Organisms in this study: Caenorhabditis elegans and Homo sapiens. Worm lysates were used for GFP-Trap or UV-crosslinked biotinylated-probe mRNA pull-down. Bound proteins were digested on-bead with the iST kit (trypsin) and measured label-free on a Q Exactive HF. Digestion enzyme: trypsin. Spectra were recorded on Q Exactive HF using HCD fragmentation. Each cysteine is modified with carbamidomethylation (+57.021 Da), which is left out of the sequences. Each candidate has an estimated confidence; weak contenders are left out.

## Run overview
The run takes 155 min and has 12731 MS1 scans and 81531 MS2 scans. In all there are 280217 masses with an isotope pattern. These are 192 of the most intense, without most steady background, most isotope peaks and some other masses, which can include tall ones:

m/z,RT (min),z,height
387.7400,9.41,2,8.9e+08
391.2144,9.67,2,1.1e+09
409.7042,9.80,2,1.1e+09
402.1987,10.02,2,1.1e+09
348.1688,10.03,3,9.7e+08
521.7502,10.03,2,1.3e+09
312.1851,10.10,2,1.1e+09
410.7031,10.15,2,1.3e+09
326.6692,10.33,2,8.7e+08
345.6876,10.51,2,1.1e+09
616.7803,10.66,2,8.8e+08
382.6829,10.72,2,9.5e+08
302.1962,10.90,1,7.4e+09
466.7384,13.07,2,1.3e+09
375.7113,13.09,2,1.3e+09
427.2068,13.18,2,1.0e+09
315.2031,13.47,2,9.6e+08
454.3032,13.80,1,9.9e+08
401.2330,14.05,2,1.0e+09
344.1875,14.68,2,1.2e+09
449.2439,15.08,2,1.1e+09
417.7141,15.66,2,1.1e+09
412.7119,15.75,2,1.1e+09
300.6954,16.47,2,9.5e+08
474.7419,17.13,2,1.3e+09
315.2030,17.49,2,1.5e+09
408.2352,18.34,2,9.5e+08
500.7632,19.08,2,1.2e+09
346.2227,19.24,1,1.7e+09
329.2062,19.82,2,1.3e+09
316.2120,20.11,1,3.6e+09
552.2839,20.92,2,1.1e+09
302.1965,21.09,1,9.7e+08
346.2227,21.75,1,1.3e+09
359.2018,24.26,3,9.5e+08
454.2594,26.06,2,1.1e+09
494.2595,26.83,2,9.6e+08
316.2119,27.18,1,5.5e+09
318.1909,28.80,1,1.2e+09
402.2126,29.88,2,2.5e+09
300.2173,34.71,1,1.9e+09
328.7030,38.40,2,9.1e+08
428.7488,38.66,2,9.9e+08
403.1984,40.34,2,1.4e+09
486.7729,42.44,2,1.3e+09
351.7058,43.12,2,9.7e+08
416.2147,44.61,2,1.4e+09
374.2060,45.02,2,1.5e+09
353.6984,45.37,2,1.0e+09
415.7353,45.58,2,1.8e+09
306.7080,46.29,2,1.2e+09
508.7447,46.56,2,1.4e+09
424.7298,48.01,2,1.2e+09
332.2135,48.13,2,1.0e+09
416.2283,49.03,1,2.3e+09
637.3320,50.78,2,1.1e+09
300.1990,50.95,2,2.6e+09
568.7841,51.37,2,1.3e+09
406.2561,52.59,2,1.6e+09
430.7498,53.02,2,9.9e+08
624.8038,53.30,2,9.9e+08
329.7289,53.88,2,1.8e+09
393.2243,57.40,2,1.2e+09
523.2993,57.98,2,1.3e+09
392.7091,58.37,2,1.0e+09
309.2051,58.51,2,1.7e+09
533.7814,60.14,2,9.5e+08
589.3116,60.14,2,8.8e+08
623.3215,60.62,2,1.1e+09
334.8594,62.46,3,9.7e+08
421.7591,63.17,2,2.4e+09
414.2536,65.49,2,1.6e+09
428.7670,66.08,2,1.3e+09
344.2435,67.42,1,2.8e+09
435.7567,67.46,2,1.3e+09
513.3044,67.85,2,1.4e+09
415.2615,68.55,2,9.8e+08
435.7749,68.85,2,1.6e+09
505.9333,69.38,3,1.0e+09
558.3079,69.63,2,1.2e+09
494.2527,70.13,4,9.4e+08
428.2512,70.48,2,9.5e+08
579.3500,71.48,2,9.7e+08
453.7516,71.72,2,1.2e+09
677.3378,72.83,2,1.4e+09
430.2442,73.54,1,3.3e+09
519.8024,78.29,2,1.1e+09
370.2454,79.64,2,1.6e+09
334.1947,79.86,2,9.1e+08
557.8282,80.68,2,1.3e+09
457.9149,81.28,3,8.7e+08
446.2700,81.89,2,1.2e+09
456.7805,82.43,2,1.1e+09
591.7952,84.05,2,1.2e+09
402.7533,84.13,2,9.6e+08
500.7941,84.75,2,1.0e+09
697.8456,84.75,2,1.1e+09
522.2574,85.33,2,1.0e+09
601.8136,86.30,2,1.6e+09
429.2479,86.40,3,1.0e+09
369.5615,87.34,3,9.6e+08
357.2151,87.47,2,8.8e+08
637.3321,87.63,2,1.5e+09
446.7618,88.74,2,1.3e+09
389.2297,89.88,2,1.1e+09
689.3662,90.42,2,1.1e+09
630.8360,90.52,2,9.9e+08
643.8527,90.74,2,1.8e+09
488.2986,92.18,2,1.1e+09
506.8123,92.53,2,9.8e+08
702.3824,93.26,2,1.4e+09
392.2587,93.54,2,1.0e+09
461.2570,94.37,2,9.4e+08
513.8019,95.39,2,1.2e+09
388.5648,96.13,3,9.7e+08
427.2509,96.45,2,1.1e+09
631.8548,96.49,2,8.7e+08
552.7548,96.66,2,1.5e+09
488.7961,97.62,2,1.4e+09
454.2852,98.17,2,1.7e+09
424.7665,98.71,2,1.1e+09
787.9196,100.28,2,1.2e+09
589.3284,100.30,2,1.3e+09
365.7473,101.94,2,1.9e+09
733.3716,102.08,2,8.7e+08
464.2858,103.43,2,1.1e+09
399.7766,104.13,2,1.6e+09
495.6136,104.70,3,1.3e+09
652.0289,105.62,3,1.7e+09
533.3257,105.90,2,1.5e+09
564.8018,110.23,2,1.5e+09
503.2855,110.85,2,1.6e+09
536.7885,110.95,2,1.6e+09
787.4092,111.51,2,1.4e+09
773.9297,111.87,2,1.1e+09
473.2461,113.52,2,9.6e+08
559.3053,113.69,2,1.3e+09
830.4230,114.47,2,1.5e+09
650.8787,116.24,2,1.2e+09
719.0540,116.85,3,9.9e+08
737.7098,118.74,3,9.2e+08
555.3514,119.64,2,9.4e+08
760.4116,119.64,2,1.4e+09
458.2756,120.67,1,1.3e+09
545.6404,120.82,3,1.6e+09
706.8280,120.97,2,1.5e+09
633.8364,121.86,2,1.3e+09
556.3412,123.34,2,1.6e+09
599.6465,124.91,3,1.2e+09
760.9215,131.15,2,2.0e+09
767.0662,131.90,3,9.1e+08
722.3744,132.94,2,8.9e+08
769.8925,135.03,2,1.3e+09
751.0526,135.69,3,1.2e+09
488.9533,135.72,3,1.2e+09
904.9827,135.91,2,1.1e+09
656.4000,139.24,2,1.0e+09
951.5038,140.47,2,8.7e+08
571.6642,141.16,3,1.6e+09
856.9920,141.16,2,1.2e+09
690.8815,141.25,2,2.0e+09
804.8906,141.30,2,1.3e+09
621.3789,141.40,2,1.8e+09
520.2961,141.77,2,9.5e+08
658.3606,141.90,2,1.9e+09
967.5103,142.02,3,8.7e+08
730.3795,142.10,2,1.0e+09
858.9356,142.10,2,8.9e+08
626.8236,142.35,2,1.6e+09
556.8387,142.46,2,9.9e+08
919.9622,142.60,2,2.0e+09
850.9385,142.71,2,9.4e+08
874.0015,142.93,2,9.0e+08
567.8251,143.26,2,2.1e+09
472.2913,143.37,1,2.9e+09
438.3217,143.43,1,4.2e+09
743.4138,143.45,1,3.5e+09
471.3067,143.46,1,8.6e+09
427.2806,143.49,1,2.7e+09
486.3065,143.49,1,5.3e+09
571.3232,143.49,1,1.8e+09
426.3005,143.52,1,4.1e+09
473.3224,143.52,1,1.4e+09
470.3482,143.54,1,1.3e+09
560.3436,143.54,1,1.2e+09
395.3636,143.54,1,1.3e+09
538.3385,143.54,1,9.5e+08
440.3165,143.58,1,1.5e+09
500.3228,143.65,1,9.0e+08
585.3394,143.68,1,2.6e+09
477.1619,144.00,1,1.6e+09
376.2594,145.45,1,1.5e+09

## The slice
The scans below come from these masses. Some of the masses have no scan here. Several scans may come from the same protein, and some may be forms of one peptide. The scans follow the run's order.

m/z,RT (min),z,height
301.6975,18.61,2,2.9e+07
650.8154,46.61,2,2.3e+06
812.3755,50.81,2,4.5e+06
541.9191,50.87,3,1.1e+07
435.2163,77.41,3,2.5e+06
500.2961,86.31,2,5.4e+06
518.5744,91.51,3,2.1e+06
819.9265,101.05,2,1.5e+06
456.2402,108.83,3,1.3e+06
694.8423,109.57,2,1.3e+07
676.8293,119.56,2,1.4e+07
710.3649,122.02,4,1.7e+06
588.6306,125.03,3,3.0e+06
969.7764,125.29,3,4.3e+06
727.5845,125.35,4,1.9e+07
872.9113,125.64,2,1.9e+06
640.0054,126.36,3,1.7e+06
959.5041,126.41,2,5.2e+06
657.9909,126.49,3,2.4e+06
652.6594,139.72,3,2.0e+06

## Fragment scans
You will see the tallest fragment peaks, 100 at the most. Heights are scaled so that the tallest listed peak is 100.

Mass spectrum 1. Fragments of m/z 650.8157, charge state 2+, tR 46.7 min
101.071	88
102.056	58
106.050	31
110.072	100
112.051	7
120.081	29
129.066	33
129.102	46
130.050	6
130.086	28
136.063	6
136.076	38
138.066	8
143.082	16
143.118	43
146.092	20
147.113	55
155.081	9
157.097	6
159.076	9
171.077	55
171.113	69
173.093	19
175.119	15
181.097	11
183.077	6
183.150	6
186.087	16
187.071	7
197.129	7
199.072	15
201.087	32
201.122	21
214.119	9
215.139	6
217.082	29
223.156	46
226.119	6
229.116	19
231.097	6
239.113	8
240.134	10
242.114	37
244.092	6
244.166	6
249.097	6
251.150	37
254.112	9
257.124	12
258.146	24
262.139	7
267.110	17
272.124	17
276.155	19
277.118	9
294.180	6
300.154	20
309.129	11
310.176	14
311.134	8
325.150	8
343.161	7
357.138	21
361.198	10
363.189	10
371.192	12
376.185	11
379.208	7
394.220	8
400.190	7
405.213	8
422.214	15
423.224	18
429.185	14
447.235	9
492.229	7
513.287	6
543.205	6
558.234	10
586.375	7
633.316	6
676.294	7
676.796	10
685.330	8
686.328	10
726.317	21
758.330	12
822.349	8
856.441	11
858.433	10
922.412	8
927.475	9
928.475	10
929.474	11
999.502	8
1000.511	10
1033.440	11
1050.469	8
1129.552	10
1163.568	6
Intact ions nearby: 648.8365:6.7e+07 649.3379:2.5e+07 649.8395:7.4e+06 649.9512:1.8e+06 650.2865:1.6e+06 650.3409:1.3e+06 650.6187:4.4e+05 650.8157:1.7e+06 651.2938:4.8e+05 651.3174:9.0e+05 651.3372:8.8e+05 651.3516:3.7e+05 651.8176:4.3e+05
Fragment annotation: 147.113 y1 +K | 276.155 y2 +E | 363.189 y3 +S | 492.229 y4 +E | 311.134 y5^2 +E | 922.412 y8 +MGL | 1050.469 y9 +Q | 1163.568 y10 +L | 251.150 b2 +HL | 379.208 b3 +Q | 129.102 y1-18 | 130.086 y1-17 | 258.146 y2-18 | 1033.440 y9-17 | 361.198 b3-18 | 223.156 a2 | 300.154 internal GLE | 101.071 Imm-Q | 102.056 Imm-E | 110.072 Imm-H
Best hit: HLQMGLEESEK
Probability correct: 99%
Protein: EF-hand domain-containing protein (mlc-7, Q69Z12)

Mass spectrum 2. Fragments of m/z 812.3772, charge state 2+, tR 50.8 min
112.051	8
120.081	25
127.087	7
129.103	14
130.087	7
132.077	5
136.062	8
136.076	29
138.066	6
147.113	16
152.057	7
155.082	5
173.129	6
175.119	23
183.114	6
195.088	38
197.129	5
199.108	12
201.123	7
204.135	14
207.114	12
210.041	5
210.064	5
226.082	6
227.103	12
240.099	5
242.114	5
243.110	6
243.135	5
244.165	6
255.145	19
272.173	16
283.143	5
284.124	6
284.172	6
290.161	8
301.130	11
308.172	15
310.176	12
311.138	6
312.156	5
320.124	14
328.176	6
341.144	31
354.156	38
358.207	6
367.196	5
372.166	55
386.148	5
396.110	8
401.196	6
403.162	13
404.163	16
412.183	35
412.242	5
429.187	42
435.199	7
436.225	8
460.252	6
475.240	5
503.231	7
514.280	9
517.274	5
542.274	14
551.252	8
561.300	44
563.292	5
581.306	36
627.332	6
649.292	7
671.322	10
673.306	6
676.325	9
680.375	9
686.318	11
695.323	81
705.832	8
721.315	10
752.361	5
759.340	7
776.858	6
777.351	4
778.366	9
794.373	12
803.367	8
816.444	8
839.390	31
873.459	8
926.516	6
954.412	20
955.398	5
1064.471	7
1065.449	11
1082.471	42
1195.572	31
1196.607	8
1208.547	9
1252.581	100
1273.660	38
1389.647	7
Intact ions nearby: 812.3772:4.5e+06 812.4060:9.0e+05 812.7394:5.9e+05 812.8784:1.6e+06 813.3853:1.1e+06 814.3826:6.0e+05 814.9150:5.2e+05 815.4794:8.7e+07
Fragment annotation: 175.119 y1 +R | 272.173 y2 +P | 460.252 y4 +ST | 561.300 y5 +T | 676.325 y6 +D | 839.390 y7 +Y | 954.412 y8 +D | 1082.471 y9 +Q | 1195.572 y10 +I | 1252.581 y11 +G | 1389.647 y12 +H | 695.323 y12^2 | 776.858 y13^2 +Y | 372.166 b3 +AYH | 429.187 b4 +G | 542.274 b5 +I | 255.145 y2-17 | 1064.471 y9-18 | 1065.449 y9-17 | 686.318 y12-18^2 | 354.156 b3-18 | 207.114 a2 | 401.196 a4 | 514.280 a5 | 803.367 parent-18^2 | 195.088 internal HG | 199.108 internal TP | 301.130 internal YH | 308.172 internal HGI | 136.076 Imm-Y
Best hit: AYHGIQDYDTSTPR
Probability correct: 99%
Protein: Probable phytanoyl-CoA dioxygenase (ZK550.6, O62515)

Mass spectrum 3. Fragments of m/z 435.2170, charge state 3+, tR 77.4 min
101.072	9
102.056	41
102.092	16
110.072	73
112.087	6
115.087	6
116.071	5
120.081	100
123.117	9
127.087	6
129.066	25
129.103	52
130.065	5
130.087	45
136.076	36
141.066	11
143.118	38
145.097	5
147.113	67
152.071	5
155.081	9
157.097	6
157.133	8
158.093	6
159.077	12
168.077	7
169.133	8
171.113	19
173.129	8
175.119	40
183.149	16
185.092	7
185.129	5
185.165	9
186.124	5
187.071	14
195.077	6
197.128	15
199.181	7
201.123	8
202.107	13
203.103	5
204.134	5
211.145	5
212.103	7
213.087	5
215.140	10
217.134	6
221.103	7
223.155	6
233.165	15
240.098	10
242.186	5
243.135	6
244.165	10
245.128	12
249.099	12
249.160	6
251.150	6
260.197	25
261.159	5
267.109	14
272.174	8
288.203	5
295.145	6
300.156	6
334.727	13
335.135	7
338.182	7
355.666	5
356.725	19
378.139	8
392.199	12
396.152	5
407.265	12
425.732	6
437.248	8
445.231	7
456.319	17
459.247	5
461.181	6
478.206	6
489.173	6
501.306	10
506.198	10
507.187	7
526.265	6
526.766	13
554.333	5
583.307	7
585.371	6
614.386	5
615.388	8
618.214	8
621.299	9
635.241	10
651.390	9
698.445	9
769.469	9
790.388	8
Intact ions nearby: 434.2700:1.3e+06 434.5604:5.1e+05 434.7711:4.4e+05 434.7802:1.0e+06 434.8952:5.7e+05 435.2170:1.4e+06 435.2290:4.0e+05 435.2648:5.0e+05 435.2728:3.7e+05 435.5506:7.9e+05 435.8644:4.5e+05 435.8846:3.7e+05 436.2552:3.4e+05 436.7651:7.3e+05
Fragment annotation: 147.113 y1 +K | 260.197 y2 +I | 407.265 y3 +F | 204.134 y3^2 | 554.333 y4 +F | 651.390 y5 +P | 459.247 y7^2 +HE | 392.199 y9^3 +QE | 129.103 y1-18 | 130.087 y1-17 | 242.186 y2-18 | 240.098 b2-18 | 506.198 b4-18 | 507.187 b4-17 | 635.241 b5-18 | 102.056 a1 | 378.139 internal EHE-18 | 396.152 internal EHE | 101.072 Imm-Q | 110.072 Imm-H | 120.081 Imm-F
Best hit: EQEHEPFFIK
Probability correct: 99%
Protein: Delta(5) fatty acid desaturase fat-4 (fat-4, G5EG11)

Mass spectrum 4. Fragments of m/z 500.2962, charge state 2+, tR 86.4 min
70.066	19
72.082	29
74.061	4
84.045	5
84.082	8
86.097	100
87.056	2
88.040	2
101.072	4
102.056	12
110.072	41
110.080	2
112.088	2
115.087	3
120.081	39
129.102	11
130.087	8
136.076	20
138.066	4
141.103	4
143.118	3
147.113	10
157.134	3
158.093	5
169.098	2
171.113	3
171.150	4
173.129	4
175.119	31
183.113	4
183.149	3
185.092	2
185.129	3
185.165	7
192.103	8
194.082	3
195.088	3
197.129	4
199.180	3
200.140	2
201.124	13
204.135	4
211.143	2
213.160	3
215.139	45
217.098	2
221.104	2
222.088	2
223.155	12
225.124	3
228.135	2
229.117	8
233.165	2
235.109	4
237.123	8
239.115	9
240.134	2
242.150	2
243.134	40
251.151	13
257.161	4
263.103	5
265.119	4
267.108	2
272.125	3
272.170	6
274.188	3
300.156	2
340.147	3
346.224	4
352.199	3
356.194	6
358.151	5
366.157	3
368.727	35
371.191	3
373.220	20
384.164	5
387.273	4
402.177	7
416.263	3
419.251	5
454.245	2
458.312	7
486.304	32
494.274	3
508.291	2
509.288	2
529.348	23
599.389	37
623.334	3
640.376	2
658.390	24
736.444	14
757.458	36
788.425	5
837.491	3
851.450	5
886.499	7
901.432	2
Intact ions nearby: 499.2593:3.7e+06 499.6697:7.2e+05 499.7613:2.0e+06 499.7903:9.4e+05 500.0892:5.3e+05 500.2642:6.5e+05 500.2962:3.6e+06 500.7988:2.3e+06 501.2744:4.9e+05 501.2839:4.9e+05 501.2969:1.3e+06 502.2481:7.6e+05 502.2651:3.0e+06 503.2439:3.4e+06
Fragment annotation: 175.119 y1 +R | 274.188 y2 +V | 387.273 y3 +I | 458.312 y4 +A | 529.348 y5 +A | 658.390 y6 +E | 757.458 y7 +V | 886.499 y8 +E | 243.134 b2 +LE | 158.093 y1-17 | 257.161 y2-17 | 640.376 y6-18 | 225.124 b2-18 | 215.139 a2 | 272.125 internal EAA | 300.156 internal VEA | 371.191 internal VEAA | 72.082 Imm-V | 84.045 Imm-E-18 | 86.097 Imm-L/I | 102.056 Imm-E | 112.088 Imm-R-17
Best hit: LEVEAAIVR
Probability correct: 99%
Protein: Cullin-3 (cul-3, Q17391)

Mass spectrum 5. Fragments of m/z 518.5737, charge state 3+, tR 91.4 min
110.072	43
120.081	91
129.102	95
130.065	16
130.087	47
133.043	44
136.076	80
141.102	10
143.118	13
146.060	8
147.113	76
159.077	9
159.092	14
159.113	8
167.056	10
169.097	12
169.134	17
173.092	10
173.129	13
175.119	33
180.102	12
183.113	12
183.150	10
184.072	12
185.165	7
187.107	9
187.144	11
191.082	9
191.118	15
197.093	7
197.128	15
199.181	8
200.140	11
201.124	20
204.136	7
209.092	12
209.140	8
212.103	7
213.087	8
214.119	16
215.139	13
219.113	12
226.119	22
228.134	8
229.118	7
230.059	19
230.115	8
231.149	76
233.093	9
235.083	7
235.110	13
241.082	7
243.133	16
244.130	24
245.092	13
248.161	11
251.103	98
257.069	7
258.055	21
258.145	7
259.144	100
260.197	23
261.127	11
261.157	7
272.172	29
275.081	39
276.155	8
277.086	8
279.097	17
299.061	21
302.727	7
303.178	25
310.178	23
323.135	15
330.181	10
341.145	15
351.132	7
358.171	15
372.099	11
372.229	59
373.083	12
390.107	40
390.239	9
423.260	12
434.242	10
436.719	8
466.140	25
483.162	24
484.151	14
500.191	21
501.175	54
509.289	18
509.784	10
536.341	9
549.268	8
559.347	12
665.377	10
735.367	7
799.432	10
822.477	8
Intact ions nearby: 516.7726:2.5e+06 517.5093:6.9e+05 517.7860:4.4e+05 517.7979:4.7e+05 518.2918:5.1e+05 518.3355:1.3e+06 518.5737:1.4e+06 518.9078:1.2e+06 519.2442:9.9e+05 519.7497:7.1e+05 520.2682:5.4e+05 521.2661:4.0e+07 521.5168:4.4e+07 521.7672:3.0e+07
Fragment annotation: 147.113 y1 +K | 248.161 y2 +T | 434.242 y3 +W | 549.268 y4 +D | 735.367 y6 +SV | 436.719 y7^2 +H | 279.097 b2 +DY | 129.102 y1-18 | 130.087 y1-17 | 251.103 a2 | 110.072 Imm-H | 120.081 Imm-F | 136.076 Imm-Y | 159.092 Imm-W
Best hit: DYAFANHSVDWTK
Probability correct: 99%
Protein: Probable acyl-coenzyme A oxidase acox-1.5 (acox-1.5, P34355)

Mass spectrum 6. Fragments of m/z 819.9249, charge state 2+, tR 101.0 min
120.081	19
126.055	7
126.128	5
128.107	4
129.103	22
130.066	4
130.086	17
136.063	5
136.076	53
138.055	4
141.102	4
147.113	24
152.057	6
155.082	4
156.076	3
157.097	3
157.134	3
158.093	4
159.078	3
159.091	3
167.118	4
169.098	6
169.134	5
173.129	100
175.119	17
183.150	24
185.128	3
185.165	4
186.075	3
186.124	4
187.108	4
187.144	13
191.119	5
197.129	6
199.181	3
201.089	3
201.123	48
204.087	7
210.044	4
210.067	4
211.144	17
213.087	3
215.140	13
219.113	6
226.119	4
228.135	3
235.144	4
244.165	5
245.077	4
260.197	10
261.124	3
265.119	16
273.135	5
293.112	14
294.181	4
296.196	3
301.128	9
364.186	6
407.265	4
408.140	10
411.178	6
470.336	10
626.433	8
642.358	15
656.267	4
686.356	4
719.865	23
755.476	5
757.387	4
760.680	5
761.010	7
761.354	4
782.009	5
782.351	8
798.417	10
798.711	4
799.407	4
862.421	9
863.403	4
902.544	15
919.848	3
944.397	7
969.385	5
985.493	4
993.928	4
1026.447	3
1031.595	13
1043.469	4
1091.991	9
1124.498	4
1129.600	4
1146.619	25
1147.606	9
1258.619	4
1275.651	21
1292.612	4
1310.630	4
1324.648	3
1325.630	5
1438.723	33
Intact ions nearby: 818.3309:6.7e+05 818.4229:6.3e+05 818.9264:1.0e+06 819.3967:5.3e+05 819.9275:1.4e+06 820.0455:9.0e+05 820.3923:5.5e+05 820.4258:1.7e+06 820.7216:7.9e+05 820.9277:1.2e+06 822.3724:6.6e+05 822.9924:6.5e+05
Fragment annotation: 147.113 y1 +K | 260.197 y2 +L | 470.336 y4 +PL | 626.433 y5 +R | 755.476 y6 +E | 902.544 y7 +F | 1031.595 y8 +E | 1146.619 y9 +D | 1275.651 y10 +E | 1438.723 y11 +Y | 719.865 y11^2 | 201.123 b2 +TV | 364.186 b3 +Y | 129.103 y1-18 | 130.086 y1-17 | 1129.600 y9-17 | 1258.619 y10-17 | 173.129 a2 | 183.150 internal PL-28 | 211.144 internal PL | 245.077 internal ED | 265.119 internal YE-28 | 293.112 internal YE | 408.140 internal YED | 120.081 Imm-F | 136.076 Imm-Y
Best hit: TVYEDEFERPLLK
Probability correct: 99%
Protein: Cullin-3 (cul-3, Q17391)

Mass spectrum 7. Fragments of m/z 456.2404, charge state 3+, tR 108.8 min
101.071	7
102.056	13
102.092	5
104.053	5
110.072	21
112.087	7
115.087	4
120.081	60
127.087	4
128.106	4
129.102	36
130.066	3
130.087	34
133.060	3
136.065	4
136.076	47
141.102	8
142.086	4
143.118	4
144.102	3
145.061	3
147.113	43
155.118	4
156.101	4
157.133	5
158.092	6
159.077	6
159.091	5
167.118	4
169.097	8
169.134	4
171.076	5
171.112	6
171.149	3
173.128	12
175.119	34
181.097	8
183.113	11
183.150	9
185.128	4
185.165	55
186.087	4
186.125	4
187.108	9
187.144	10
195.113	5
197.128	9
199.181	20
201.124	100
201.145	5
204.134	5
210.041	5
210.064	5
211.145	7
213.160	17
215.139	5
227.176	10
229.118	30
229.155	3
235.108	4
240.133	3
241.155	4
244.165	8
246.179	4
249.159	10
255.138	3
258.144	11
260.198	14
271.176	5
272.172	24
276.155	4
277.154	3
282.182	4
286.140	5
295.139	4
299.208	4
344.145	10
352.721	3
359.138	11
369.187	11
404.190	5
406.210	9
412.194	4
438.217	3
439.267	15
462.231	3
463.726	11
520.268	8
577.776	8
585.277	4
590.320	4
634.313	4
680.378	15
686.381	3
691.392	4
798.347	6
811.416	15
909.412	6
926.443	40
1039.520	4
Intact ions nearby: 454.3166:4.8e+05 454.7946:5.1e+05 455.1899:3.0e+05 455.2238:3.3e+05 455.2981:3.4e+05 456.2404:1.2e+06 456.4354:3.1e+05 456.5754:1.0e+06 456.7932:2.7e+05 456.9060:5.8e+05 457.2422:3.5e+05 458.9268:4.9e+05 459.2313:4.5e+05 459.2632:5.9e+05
Fragment annotation: 147.113 y1 +K | 276.155 y2 +E | 680.378 y5 +FRT | 811.416 y6 +M | 406.210 y6^2 | 926.443 y7 +D | 463.726 y7^2 | 1039.520 y8 +I | 520.268 y8^2 | 577.776 y9^2 +D | 634.313 y10^2 +L | 213.160 b2 +VL | 129.102 y1-18 | 130.087 y1-17 | 258.144 y2-18 | 130.066 y2-17^2 | 909.412 y7-17 | 185.165 a2 | 344.145 internal DID | 102.056 Imm-E | 104.053 Imm-M | 112.087 Imm-R-17 | 120.081 Imm-F
Best hit: VLDIDMFRTEK
Probability correct: 99%
Protein: Probable serine--tRNA ligase, cytoplasmic (sars-1, Q18678)

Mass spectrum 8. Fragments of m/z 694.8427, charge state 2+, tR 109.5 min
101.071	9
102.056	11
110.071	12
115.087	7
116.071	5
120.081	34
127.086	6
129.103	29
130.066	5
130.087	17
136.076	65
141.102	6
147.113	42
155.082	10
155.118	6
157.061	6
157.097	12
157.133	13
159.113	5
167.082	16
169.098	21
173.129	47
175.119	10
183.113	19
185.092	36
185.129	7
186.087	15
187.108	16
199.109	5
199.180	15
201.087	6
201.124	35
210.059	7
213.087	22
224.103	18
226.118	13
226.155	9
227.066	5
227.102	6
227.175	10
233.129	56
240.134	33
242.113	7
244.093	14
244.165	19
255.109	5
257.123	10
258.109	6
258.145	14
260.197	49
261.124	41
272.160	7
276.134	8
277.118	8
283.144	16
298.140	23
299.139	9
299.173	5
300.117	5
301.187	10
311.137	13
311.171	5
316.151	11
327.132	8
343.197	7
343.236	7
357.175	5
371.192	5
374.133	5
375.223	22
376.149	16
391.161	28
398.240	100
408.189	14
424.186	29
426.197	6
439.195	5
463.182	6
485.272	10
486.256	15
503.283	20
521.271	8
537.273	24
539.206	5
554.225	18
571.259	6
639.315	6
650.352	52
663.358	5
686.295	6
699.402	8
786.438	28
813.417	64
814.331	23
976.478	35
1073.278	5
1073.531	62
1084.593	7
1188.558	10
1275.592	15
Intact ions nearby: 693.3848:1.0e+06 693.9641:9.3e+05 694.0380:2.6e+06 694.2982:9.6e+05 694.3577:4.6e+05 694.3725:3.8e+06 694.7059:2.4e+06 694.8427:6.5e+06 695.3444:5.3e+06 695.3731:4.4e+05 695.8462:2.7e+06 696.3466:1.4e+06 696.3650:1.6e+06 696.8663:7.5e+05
Fragment annotation: 147.113 y1 +K | 503.283 y5 | 1073.531 y11 | 1188.558 y12 +D | 129.103 y1-18 | 130.087 y1-17 | 201.124 y2-17 | 258.145 y3-17 | 485.272 y5-18 | 486.256 y5-17 | 183.113 b2-17 | 298.140 b3-17 | 102.056 Imm-E
Best hit: KADPTDEAGVEGAK picked at isotope +1
Probability correct: 40%
Lower-ranked matches: another sequence or form - 60%
Protein: Chromodomain and Helicase Domain protein (chd-7, O61845), if the peptide is right

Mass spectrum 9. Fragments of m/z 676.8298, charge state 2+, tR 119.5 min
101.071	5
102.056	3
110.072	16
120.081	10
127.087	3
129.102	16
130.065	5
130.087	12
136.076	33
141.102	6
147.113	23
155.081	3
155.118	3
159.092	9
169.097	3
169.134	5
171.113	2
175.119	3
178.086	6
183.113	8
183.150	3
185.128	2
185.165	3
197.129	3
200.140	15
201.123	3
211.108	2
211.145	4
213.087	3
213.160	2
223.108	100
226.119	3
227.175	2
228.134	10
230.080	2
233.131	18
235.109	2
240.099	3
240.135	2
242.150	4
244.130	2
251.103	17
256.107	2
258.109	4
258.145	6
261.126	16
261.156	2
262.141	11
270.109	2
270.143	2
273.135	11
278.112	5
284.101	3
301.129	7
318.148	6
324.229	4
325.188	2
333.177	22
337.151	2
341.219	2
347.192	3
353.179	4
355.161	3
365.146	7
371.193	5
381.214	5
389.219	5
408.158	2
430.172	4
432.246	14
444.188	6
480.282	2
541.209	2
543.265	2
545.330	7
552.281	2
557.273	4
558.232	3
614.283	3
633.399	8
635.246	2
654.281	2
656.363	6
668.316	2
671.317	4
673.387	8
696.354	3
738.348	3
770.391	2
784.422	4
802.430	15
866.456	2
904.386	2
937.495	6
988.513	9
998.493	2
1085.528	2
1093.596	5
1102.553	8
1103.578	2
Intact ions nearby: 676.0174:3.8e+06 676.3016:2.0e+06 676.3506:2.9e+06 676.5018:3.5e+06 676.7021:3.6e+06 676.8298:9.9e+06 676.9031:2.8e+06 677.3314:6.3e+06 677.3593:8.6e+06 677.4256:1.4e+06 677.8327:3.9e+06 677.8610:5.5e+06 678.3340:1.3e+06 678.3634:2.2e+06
Fragment annotation: 147.113 y1 +K | 262.141 y2 +D | 333.177 y3 +A | 432.246 y4 +V | 545.330 y5 +L | 673.387 y6 +Q | 802.430 y7 +E | 988.513 y8 +W | 1102.553 y9 +N | 251.103 b2 +SY | 365.146 b3 +N | 129.102 y1-18 | 130.087 y1-17 | 244.130 y2-18 | 656.363 y6-17 | 784.422 y7-18 | 1085.528 y9-17 | 543.265 y9-17^2 | 904.386 b7-17 | 223.108 a2 | 337.151 a3 | 668.316 parent-17^2 | 171.113 internal VA | 185.165 internal LV-28 | 213.160 internal LV | 240.099 internal EQ-18 | 242.150 internal QL | 258.109 internal EQ | 273.135 internal NW-28 | 278.112 internal YN | 301.129 internal NW | 341.219 internal QLV | 353.179 internal EQL-18 | 371.193 internal EQL | 430.172 internal NWE | 444.188 internal WEQ | 557.273 internal WEQL | 558.232 internal NWEQ | 101.071 Imm-Q | 102.056 Imm-E | 136.076 Imm-Y | 159.092 Imm-W
Best hit: SYNWEQLVADK
Probability correct: 99%
Protein: Innexin-12 (inx-12, O01634)

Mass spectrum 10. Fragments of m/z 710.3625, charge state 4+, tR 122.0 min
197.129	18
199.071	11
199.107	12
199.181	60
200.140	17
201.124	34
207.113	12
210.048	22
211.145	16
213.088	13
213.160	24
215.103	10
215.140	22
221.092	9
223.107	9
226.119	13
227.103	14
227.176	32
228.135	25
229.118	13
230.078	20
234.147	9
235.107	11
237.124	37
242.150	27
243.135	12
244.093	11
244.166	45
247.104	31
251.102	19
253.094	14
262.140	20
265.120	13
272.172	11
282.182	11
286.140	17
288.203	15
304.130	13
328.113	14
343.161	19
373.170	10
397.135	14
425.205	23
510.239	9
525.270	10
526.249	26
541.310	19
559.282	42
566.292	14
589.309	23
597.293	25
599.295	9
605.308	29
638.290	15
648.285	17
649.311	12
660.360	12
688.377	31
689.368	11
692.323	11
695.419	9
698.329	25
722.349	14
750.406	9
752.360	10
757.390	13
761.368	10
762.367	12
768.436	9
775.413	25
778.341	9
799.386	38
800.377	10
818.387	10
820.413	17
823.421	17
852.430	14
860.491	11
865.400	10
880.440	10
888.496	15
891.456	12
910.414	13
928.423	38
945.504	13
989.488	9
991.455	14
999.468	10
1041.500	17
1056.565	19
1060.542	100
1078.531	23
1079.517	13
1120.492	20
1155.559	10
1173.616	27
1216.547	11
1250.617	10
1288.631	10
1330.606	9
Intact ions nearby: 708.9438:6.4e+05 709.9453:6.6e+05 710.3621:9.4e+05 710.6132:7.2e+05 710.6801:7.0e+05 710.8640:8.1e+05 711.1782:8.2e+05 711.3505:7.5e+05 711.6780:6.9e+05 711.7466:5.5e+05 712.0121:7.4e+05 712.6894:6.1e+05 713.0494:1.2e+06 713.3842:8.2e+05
Fragment annotation: 262.140 y2 +DK | 425.205 y3 +Y | 526.249 y4 +T | 597.293 y5 +A | 698.329 y6 +T | 799.386 y7 +T | 928.423 y8 +E | 1041.500 y9 +I | 852.430 y24^3 | 227.176 b2 +II | 910.414 y8-18 | 199.181 a2
Best hit: IIGTYAQTELGHGTNLGAIETTATYDK
Probability correct: 90%
Protein: Probable acyl-coenzyme A oxidase acox-1.5 (acox-1.5, P34355)

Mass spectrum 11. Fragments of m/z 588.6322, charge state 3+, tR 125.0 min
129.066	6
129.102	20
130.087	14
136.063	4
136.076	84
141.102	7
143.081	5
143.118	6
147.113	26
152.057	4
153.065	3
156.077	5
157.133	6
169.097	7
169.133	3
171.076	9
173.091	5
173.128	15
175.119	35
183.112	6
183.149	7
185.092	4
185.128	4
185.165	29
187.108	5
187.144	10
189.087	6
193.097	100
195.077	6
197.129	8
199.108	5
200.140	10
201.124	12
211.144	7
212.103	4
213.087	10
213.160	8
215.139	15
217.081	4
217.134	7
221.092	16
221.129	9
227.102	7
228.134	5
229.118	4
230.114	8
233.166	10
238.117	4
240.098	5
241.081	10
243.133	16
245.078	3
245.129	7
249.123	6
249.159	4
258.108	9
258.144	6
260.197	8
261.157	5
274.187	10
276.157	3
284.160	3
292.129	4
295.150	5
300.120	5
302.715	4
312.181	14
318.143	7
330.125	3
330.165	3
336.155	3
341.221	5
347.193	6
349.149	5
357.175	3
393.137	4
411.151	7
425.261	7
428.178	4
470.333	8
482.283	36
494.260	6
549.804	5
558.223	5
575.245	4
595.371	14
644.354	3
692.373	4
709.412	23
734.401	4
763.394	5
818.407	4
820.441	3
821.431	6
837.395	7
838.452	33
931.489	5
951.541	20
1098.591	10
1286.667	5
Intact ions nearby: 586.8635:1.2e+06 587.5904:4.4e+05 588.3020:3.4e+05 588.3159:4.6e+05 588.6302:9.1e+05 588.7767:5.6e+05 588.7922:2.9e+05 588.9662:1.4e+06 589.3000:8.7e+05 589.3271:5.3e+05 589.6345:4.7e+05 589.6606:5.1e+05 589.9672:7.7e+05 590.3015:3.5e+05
Fragment annotation: 175.119 y1 +R | 312.181 y2 +H | 425.261 y3 +I | 482.283 y4 +G | 595.371 y5 +L | 709.412 y6 +N | 838.452 y7 +E | 951.541 y8 +L | 1098.591 y9 +F | 549.804 y9^2 | 1286.667 y11 +ST | 221.092 b2 +GY | 349.149 b3 +Q | 295.150 y2-17 | 692.373 y6-17 | 820.441 y7-18 | 821.431 y7-17 | 763.394 y13-18^2 | 193.097 a2 | 171.076 internal ST-18 | 189.087 internal ST | 200.140 internal NL-28 | 215.139 internal LE-28 | 217.081 internal ES | 221.129 internal TF-28 | 228.134 internal NL | 230.114 internal QE-28 | 240.098 internal QE-18 | 243.133 internal LE | 249.123 internal TF | 258.108 internal QE | 292.129 internal YQ | 318.143 internal STF-18 | 336.155 internal STF | 357.175 internal LEN | 136.076 Imm-Y
Best hit: GYQESTFLENLGIHR
Probability correct: 99%
Protein: Galactosylgalactosylxylosylprotein 3-beta-glucuronosyltransferase sqv-8 (sqv-8, Q09363)

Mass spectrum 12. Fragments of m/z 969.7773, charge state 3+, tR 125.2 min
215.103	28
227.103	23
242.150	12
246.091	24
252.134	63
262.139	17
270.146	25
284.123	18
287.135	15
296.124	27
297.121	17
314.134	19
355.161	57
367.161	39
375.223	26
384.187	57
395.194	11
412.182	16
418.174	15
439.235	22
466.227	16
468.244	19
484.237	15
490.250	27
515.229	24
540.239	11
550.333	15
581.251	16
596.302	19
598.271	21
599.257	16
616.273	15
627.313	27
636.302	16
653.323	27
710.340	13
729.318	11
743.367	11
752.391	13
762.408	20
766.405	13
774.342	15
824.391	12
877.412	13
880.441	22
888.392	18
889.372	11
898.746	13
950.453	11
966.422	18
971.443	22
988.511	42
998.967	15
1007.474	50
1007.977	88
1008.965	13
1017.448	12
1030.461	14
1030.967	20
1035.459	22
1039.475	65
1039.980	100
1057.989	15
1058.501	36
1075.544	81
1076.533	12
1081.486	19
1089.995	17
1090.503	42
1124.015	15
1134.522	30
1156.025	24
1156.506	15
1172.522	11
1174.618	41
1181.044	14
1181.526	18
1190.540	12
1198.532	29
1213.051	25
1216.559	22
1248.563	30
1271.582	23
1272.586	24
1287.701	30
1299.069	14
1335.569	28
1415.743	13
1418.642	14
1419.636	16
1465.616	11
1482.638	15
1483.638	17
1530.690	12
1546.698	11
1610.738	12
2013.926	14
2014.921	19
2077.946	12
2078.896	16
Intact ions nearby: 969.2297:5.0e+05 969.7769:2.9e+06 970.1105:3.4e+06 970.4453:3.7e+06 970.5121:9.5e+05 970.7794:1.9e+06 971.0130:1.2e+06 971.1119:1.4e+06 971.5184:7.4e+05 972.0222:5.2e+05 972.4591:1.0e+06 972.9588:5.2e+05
Fragment annotation: 262.139 y2 +DK | 375.223 y3 +L | 490.250 y4 +D | 627.313 y5 +H | 774.342 y6 +M(ox) | 888.392 y7 +N | 1035.459 y8 +F | 1198.532 y9 +Y | 1335.569 y10 +H | 1482.638 y11 +F | 2077.946 y16 | 1039.475 y16^2 | 1089.995 y17^2 +T | 215.103 b2 +VD | 484.237 b5 +PTA | 598.271 b6 +N | 729.318 b7 +M | 824.391 y7-64 | 1017.448 y8-18 | 1134.522 y9-64 | 1271.582 y10-64 | 1418.642 y11-64 | 1465.616 y11-17 | 1546.698 y12-64 | 1007.474 y16-64^2 | 1030.461 y16-18^2 | 1030.967 y16-17^2 | 1081.486 y17-17^2 | 395.194 b4-18 | 466.227 b5-18 | 581.251 b6-17 | 1058.501 b18-18^2 | 252.134 internal PTA-18 | 270.146 internal PTA | 287.135 internal TAN | 296.124 internal DPT-18 | 314.134 internal DPT | 355.161 internal PEQ | 384.187 internal PTAN | 418.174 internal TANM | 468.244 internal PEQL | 515.229 internal PTANM | 596.302 internal PEQLQ | 616.273 internal PTANMT | 743.367 internal PEQLQF | 1007.977 y16-64^2 13C | 1039.980 y16^2 13C | 1090.503 y17^2 13C | 1272.586 y10-64 13C | 1419.636 y11-64 13C | 1483.638 y11 13C
Best hit: VDPTANMTPEQLQFHYFNM(ox)HDLDK
Probability correct: 99%
Protein: EF-hand domain-containing protein (CELE_F55A11.1, Q20796)

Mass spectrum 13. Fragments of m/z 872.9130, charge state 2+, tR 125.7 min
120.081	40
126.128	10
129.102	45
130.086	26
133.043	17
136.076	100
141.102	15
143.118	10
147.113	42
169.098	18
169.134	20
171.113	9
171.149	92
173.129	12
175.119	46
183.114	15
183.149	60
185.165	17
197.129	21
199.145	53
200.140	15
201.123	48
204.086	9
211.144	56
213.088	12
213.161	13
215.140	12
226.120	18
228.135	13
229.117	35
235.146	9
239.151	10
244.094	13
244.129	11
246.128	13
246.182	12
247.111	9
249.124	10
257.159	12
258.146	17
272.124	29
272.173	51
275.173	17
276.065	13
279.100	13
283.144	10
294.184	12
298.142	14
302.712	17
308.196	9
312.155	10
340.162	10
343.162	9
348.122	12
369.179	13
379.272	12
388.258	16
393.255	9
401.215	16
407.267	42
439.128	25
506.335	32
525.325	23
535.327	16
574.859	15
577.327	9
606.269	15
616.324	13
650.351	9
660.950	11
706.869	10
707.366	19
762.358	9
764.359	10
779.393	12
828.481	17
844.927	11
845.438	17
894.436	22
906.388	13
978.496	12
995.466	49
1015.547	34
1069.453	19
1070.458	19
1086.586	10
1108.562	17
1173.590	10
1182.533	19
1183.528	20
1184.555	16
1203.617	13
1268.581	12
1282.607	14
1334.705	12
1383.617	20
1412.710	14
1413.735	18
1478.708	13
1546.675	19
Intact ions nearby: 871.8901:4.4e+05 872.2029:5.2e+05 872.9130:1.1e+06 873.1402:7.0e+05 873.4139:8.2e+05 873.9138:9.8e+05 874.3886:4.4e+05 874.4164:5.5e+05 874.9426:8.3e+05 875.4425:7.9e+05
Fragment annotation: 147.113 y1 +K | 275.173 y2 +Q | 388.258 y3 +L | 535.327 y4 +F | 650.351 y5 +D | 779.393 y6 +E | 894.436 y7 +D | 995.466 y8 +T | 1108.562 y9 +L | 1268.581 y10 +C | 1383.617 y11 +D | 1546.675 y12 +Y | 199.145 b2 +VV | 129.102 y1-18 | 130.086 y1-17 | 257.159 y2-18 | 258.146 y2-17 | 762.358 y6-17 | 171.149 a2 | 439.128 internal YDC | 120.081 Imm-F | 133.043 Imm-C(cam) | 136.076 Imm-Y
Best hit: VVYDCLTDEDFLQK
Probability correct: 99%
Protein: Thioredoxin domain-containing protein (CELE_W01B11.6, O45017)

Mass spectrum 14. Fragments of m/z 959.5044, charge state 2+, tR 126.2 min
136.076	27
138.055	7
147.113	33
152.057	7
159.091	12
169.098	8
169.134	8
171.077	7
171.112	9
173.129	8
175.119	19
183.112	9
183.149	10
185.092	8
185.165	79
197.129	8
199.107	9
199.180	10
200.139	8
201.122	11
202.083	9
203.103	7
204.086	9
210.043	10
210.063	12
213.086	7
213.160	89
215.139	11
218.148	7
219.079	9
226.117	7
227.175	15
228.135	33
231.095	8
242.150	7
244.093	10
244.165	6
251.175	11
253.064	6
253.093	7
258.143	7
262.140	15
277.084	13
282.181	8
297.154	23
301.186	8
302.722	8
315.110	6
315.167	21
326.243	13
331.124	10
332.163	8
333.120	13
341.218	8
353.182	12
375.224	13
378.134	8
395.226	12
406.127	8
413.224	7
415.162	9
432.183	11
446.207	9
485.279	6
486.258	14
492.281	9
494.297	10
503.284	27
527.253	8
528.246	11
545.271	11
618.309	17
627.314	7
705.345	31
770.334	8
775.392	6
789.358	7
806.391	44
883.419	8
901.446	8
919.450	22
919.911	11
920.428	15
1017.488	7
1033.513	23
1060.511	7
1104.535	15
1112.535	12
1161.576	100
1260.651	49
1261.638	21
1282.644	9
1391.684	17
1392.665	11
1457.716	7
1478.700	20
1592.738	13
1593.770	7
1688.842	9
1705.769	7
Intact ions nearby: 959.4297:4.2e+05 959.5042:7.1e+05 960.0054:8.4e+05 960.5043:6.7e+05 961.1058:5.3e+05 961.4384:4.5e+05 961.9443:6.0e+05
Fragment annotation: 147.113 y1 +K | 262.140 y2 +D | 375.224 y3 +L | 503.284 y4 +Q | 618.309 y5 +D | 705.345 y6 +S | 806.391 y7 +T | 1033.513 y9 +NI | 1161.576 y11 +GA | 1260.651 y12 +V | 1391.684 y13 +M | 213.160 b2 +VI | 326.243 b3 +L | 486.258 y4-17 | 789.358 y7-17 | 185.165 a2 | 197.129 internal IT-18 | 199.180 internal IL-28 | 200.139 internal LN-28 | 202.083 internal NS | 215.139 internal IT | 219.079 internal SM | 227.175 internal IL | 228.135 internal LN | 242.150 internal QL | 244.093 internal DQ | 297.154 internal LNS-18 | 315.167 internal LNS | 331.124 internal SDQ | 333.120 internal NSM | 341.218 internal ILN | 446.207 internal LNSM
Best hit: VILNSMVGANITSDQLDK
Probability correct: 99%
Protein: EF-hand domain-containing protein (chpf-1, Q23643)

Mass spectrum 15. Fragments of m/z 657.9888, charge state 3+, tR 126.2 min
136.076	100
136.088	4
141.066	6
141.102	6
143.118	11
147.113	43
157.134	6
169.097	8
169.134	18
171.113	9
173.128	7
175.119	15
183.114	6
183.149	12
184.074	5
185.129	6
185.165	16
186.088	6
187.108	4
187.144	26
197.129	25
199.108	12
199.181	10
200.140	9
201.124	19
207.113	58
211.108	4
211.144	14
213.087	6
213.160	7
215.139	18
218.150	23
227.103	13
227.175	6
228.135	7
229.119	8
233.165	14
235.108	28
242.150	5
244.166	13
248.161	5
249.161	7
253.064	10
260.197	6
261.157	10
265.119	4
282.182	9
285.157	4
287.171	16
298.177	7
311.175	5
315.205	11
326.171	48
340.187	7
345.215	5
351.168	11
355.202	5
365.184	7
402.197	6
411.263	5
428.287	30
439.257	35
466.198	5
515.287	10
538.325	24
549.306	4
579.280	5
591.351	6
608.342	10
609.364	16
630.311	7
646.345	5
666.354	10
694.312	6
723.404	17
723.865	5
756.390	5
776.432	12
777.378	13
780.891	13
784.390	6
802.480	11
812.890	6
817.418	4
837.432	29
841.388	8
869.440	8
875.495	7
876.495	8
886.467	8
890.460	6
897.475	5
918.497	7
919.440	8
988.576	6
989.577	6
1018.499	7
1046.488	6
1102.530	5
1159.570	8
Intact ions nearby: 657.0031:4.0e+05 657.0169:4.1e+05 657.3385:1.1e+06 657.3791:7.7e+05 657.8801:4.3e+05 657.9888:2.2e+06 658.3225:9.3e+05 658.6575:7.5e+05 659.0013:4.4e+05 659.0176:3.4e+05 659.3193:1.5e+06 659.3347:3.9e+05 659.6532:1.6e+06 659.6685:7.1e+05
Fragment annotation: 147.113 y1 +K | 351.168 y3 +GM(ox) | 466.198 y4 +D | 579.280 y5 +L | 694.312 y6 +D | 841.388 y7 +F | 812.890 y14^2 | 869.440 y15^2 +L | 235.108 b2 +AY | 919.440 b8 | 1018.499 b9 +V | 287.171 y3-64 | 515.287 y5-64 | 630.311 y6-64 | 777.378 y7-64 | 890.460 y8-64 | 780.891 y14-64^2 | 837.432 y15-64^2 | 207.113 a2 | 136.076 Imm-Y
Best hit: AYLNDGREVLFDLDGM(ox)K
Probability correct: 99%
Protein: Small ribosomal subunit protein mS25 (mrps-25, Q9N361)

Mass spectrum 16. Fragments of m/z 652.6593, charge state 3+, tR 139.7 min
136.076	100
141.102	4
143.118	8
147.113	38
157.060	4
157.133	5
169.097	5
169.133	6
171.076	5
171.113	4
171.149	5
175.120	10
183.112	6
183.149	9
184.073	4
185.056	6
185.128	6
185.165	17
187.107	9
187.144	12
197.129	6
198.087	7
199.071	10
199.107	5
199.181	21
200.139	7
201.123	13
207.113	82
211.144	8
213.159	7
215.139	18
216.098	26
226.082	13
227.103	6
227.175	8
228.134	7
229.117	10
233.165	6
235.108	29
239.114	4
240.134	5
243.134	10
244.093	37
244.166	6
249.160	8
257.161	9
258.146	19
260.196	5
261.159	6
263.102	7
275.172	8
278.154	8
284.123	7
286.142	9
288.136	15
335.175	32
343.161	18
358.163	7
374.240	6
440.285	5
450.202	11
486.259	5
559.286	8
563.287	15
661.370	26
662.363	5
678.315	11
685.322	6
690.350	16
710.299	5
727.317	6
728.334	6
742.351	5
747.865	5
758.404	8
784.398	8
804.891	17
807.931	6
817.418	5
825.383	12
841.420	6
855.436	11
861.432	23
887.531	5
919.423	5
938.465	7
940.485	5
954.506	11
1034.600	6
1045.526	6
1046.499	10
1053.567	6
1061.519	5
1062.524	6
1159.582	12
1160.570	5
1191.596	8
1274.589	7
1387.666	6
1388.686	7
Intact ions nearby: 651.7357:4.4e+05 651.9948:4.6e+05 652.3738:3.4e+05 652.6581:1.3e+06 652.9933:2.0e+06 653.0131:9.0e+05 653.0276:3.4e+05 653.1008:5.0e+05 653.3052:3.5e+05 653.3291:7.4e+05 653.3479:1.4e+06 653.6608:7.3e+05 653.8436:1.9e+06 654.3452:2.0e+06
Relative to scan 15, this peptide measures about 15.99 Da lighter. The peaks in common include scan 15's b2, b8 and y1. Moved by the same mass: scan 15's y3 to 335.175, y4 to 450.202, y5 to 563.287, y6 to 678.315, y7 to 825.383.
Fragment annotation: 147.113 y1 +K | 278.154 y2 +M | 335.175 y3 +G | 450.202 y4 +D | 563.287 y5 +L | 678.315 y6 +D | 825.383 y7 +F | 938.465 y8 +L | 690.350 y12^2 | 747.865 y13^2 +D | 804.891 y14^2 +N | 861.432 y15^2 +L | 235.108 b2 +AY | 919.423 b8 | 207.113 a2 | 286.142 internal LDG | 343.161 internal LND | 136.076 Imm-Y
Best hit: AYLNDGREVLFDLDGMK
Probability correct: 99%
Protein: Small ribosomal subunit protein mS25 (mrps-25, Q9N361)

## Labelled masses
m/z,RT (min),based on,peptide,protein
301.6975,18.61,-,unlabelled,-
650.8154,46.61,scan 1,HLQMGLEESEK,mlc-7
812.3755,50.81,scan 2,AYHGIQDYDTSTPR,ZK550.6
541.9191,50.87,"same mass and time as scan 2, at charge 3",AYHGIQDYDTSTPR,ZK550.6
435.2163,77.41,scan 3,EQEHEPFFIK,fat-4
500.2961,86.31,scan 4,LEVEAAIVR,cul-3
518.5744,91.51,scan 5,DYAFANHSVDWTK,acox-1.5
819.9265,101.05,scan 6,TVYEDEFERPLLK,cul-3
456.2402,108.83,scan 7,VLDIDMFRTEK,sars-1
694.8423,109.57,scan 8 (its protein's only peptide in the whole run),KADPTDEAGVEGAK picked at isotope +1 (only a guess),"chd-7, if the peptide is right (rests on one peptide)"
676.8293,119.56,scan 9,SYNWEQLVADK,inx-12
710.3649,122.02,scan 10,IIGTYAQTELGHGTNLGAIETTATYDK,acox-1.5
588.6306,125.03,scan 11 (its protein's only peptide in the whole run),GYQESTFLENLGIHR,sqv-8 (rests on one peptide)
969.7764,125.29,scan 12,VDPTANMTPEQLQFHYFNM(ox)HDLDK,EF-hand domain-containing protein (Q20796)
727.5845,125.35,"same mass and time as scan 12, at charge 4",VDPTANMTPEQLQFHYFNM(ox)HDLDK,EF-hand domain-containing protein (Q20796)
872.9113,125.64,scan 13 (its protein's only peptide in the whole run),VVYDCLTDEDFLQK,Thioredoxin domain-containing protein (O45017) (rests on one peptide)
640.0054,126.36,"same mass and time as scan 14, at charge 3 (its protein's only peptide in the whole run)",VILNSMVGANITSDQLDK,chpf-1 (rests on one peptide)
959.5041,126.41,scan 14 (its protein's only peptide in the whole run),VILNSMVGANITSDQLDK,chpf-1 (rests on one peptide)
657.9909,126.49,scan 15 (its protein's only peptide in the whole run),AYLNDGREVLFDLDGM(ox)K,mrps-25 (rests on one peptide)
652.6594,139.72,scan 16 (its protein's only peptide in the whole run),AYLNDGREVLFDLDGMK,mrps-25 (rests on one peptide)

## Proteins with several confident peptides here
- Scans 4 and 6: 2 peptides of Cullin-3 (cul-3, Q17391). These scans cover residues 197-209 and 710-718 of its 777 residues.
- Scans 5 and 10: 2 peptides of Probable acyl-coenzyme A oxidase acox-1.5 (acox-1.5, P34355). These scans cover residues 144-170 and 512-524 of its 659 residues.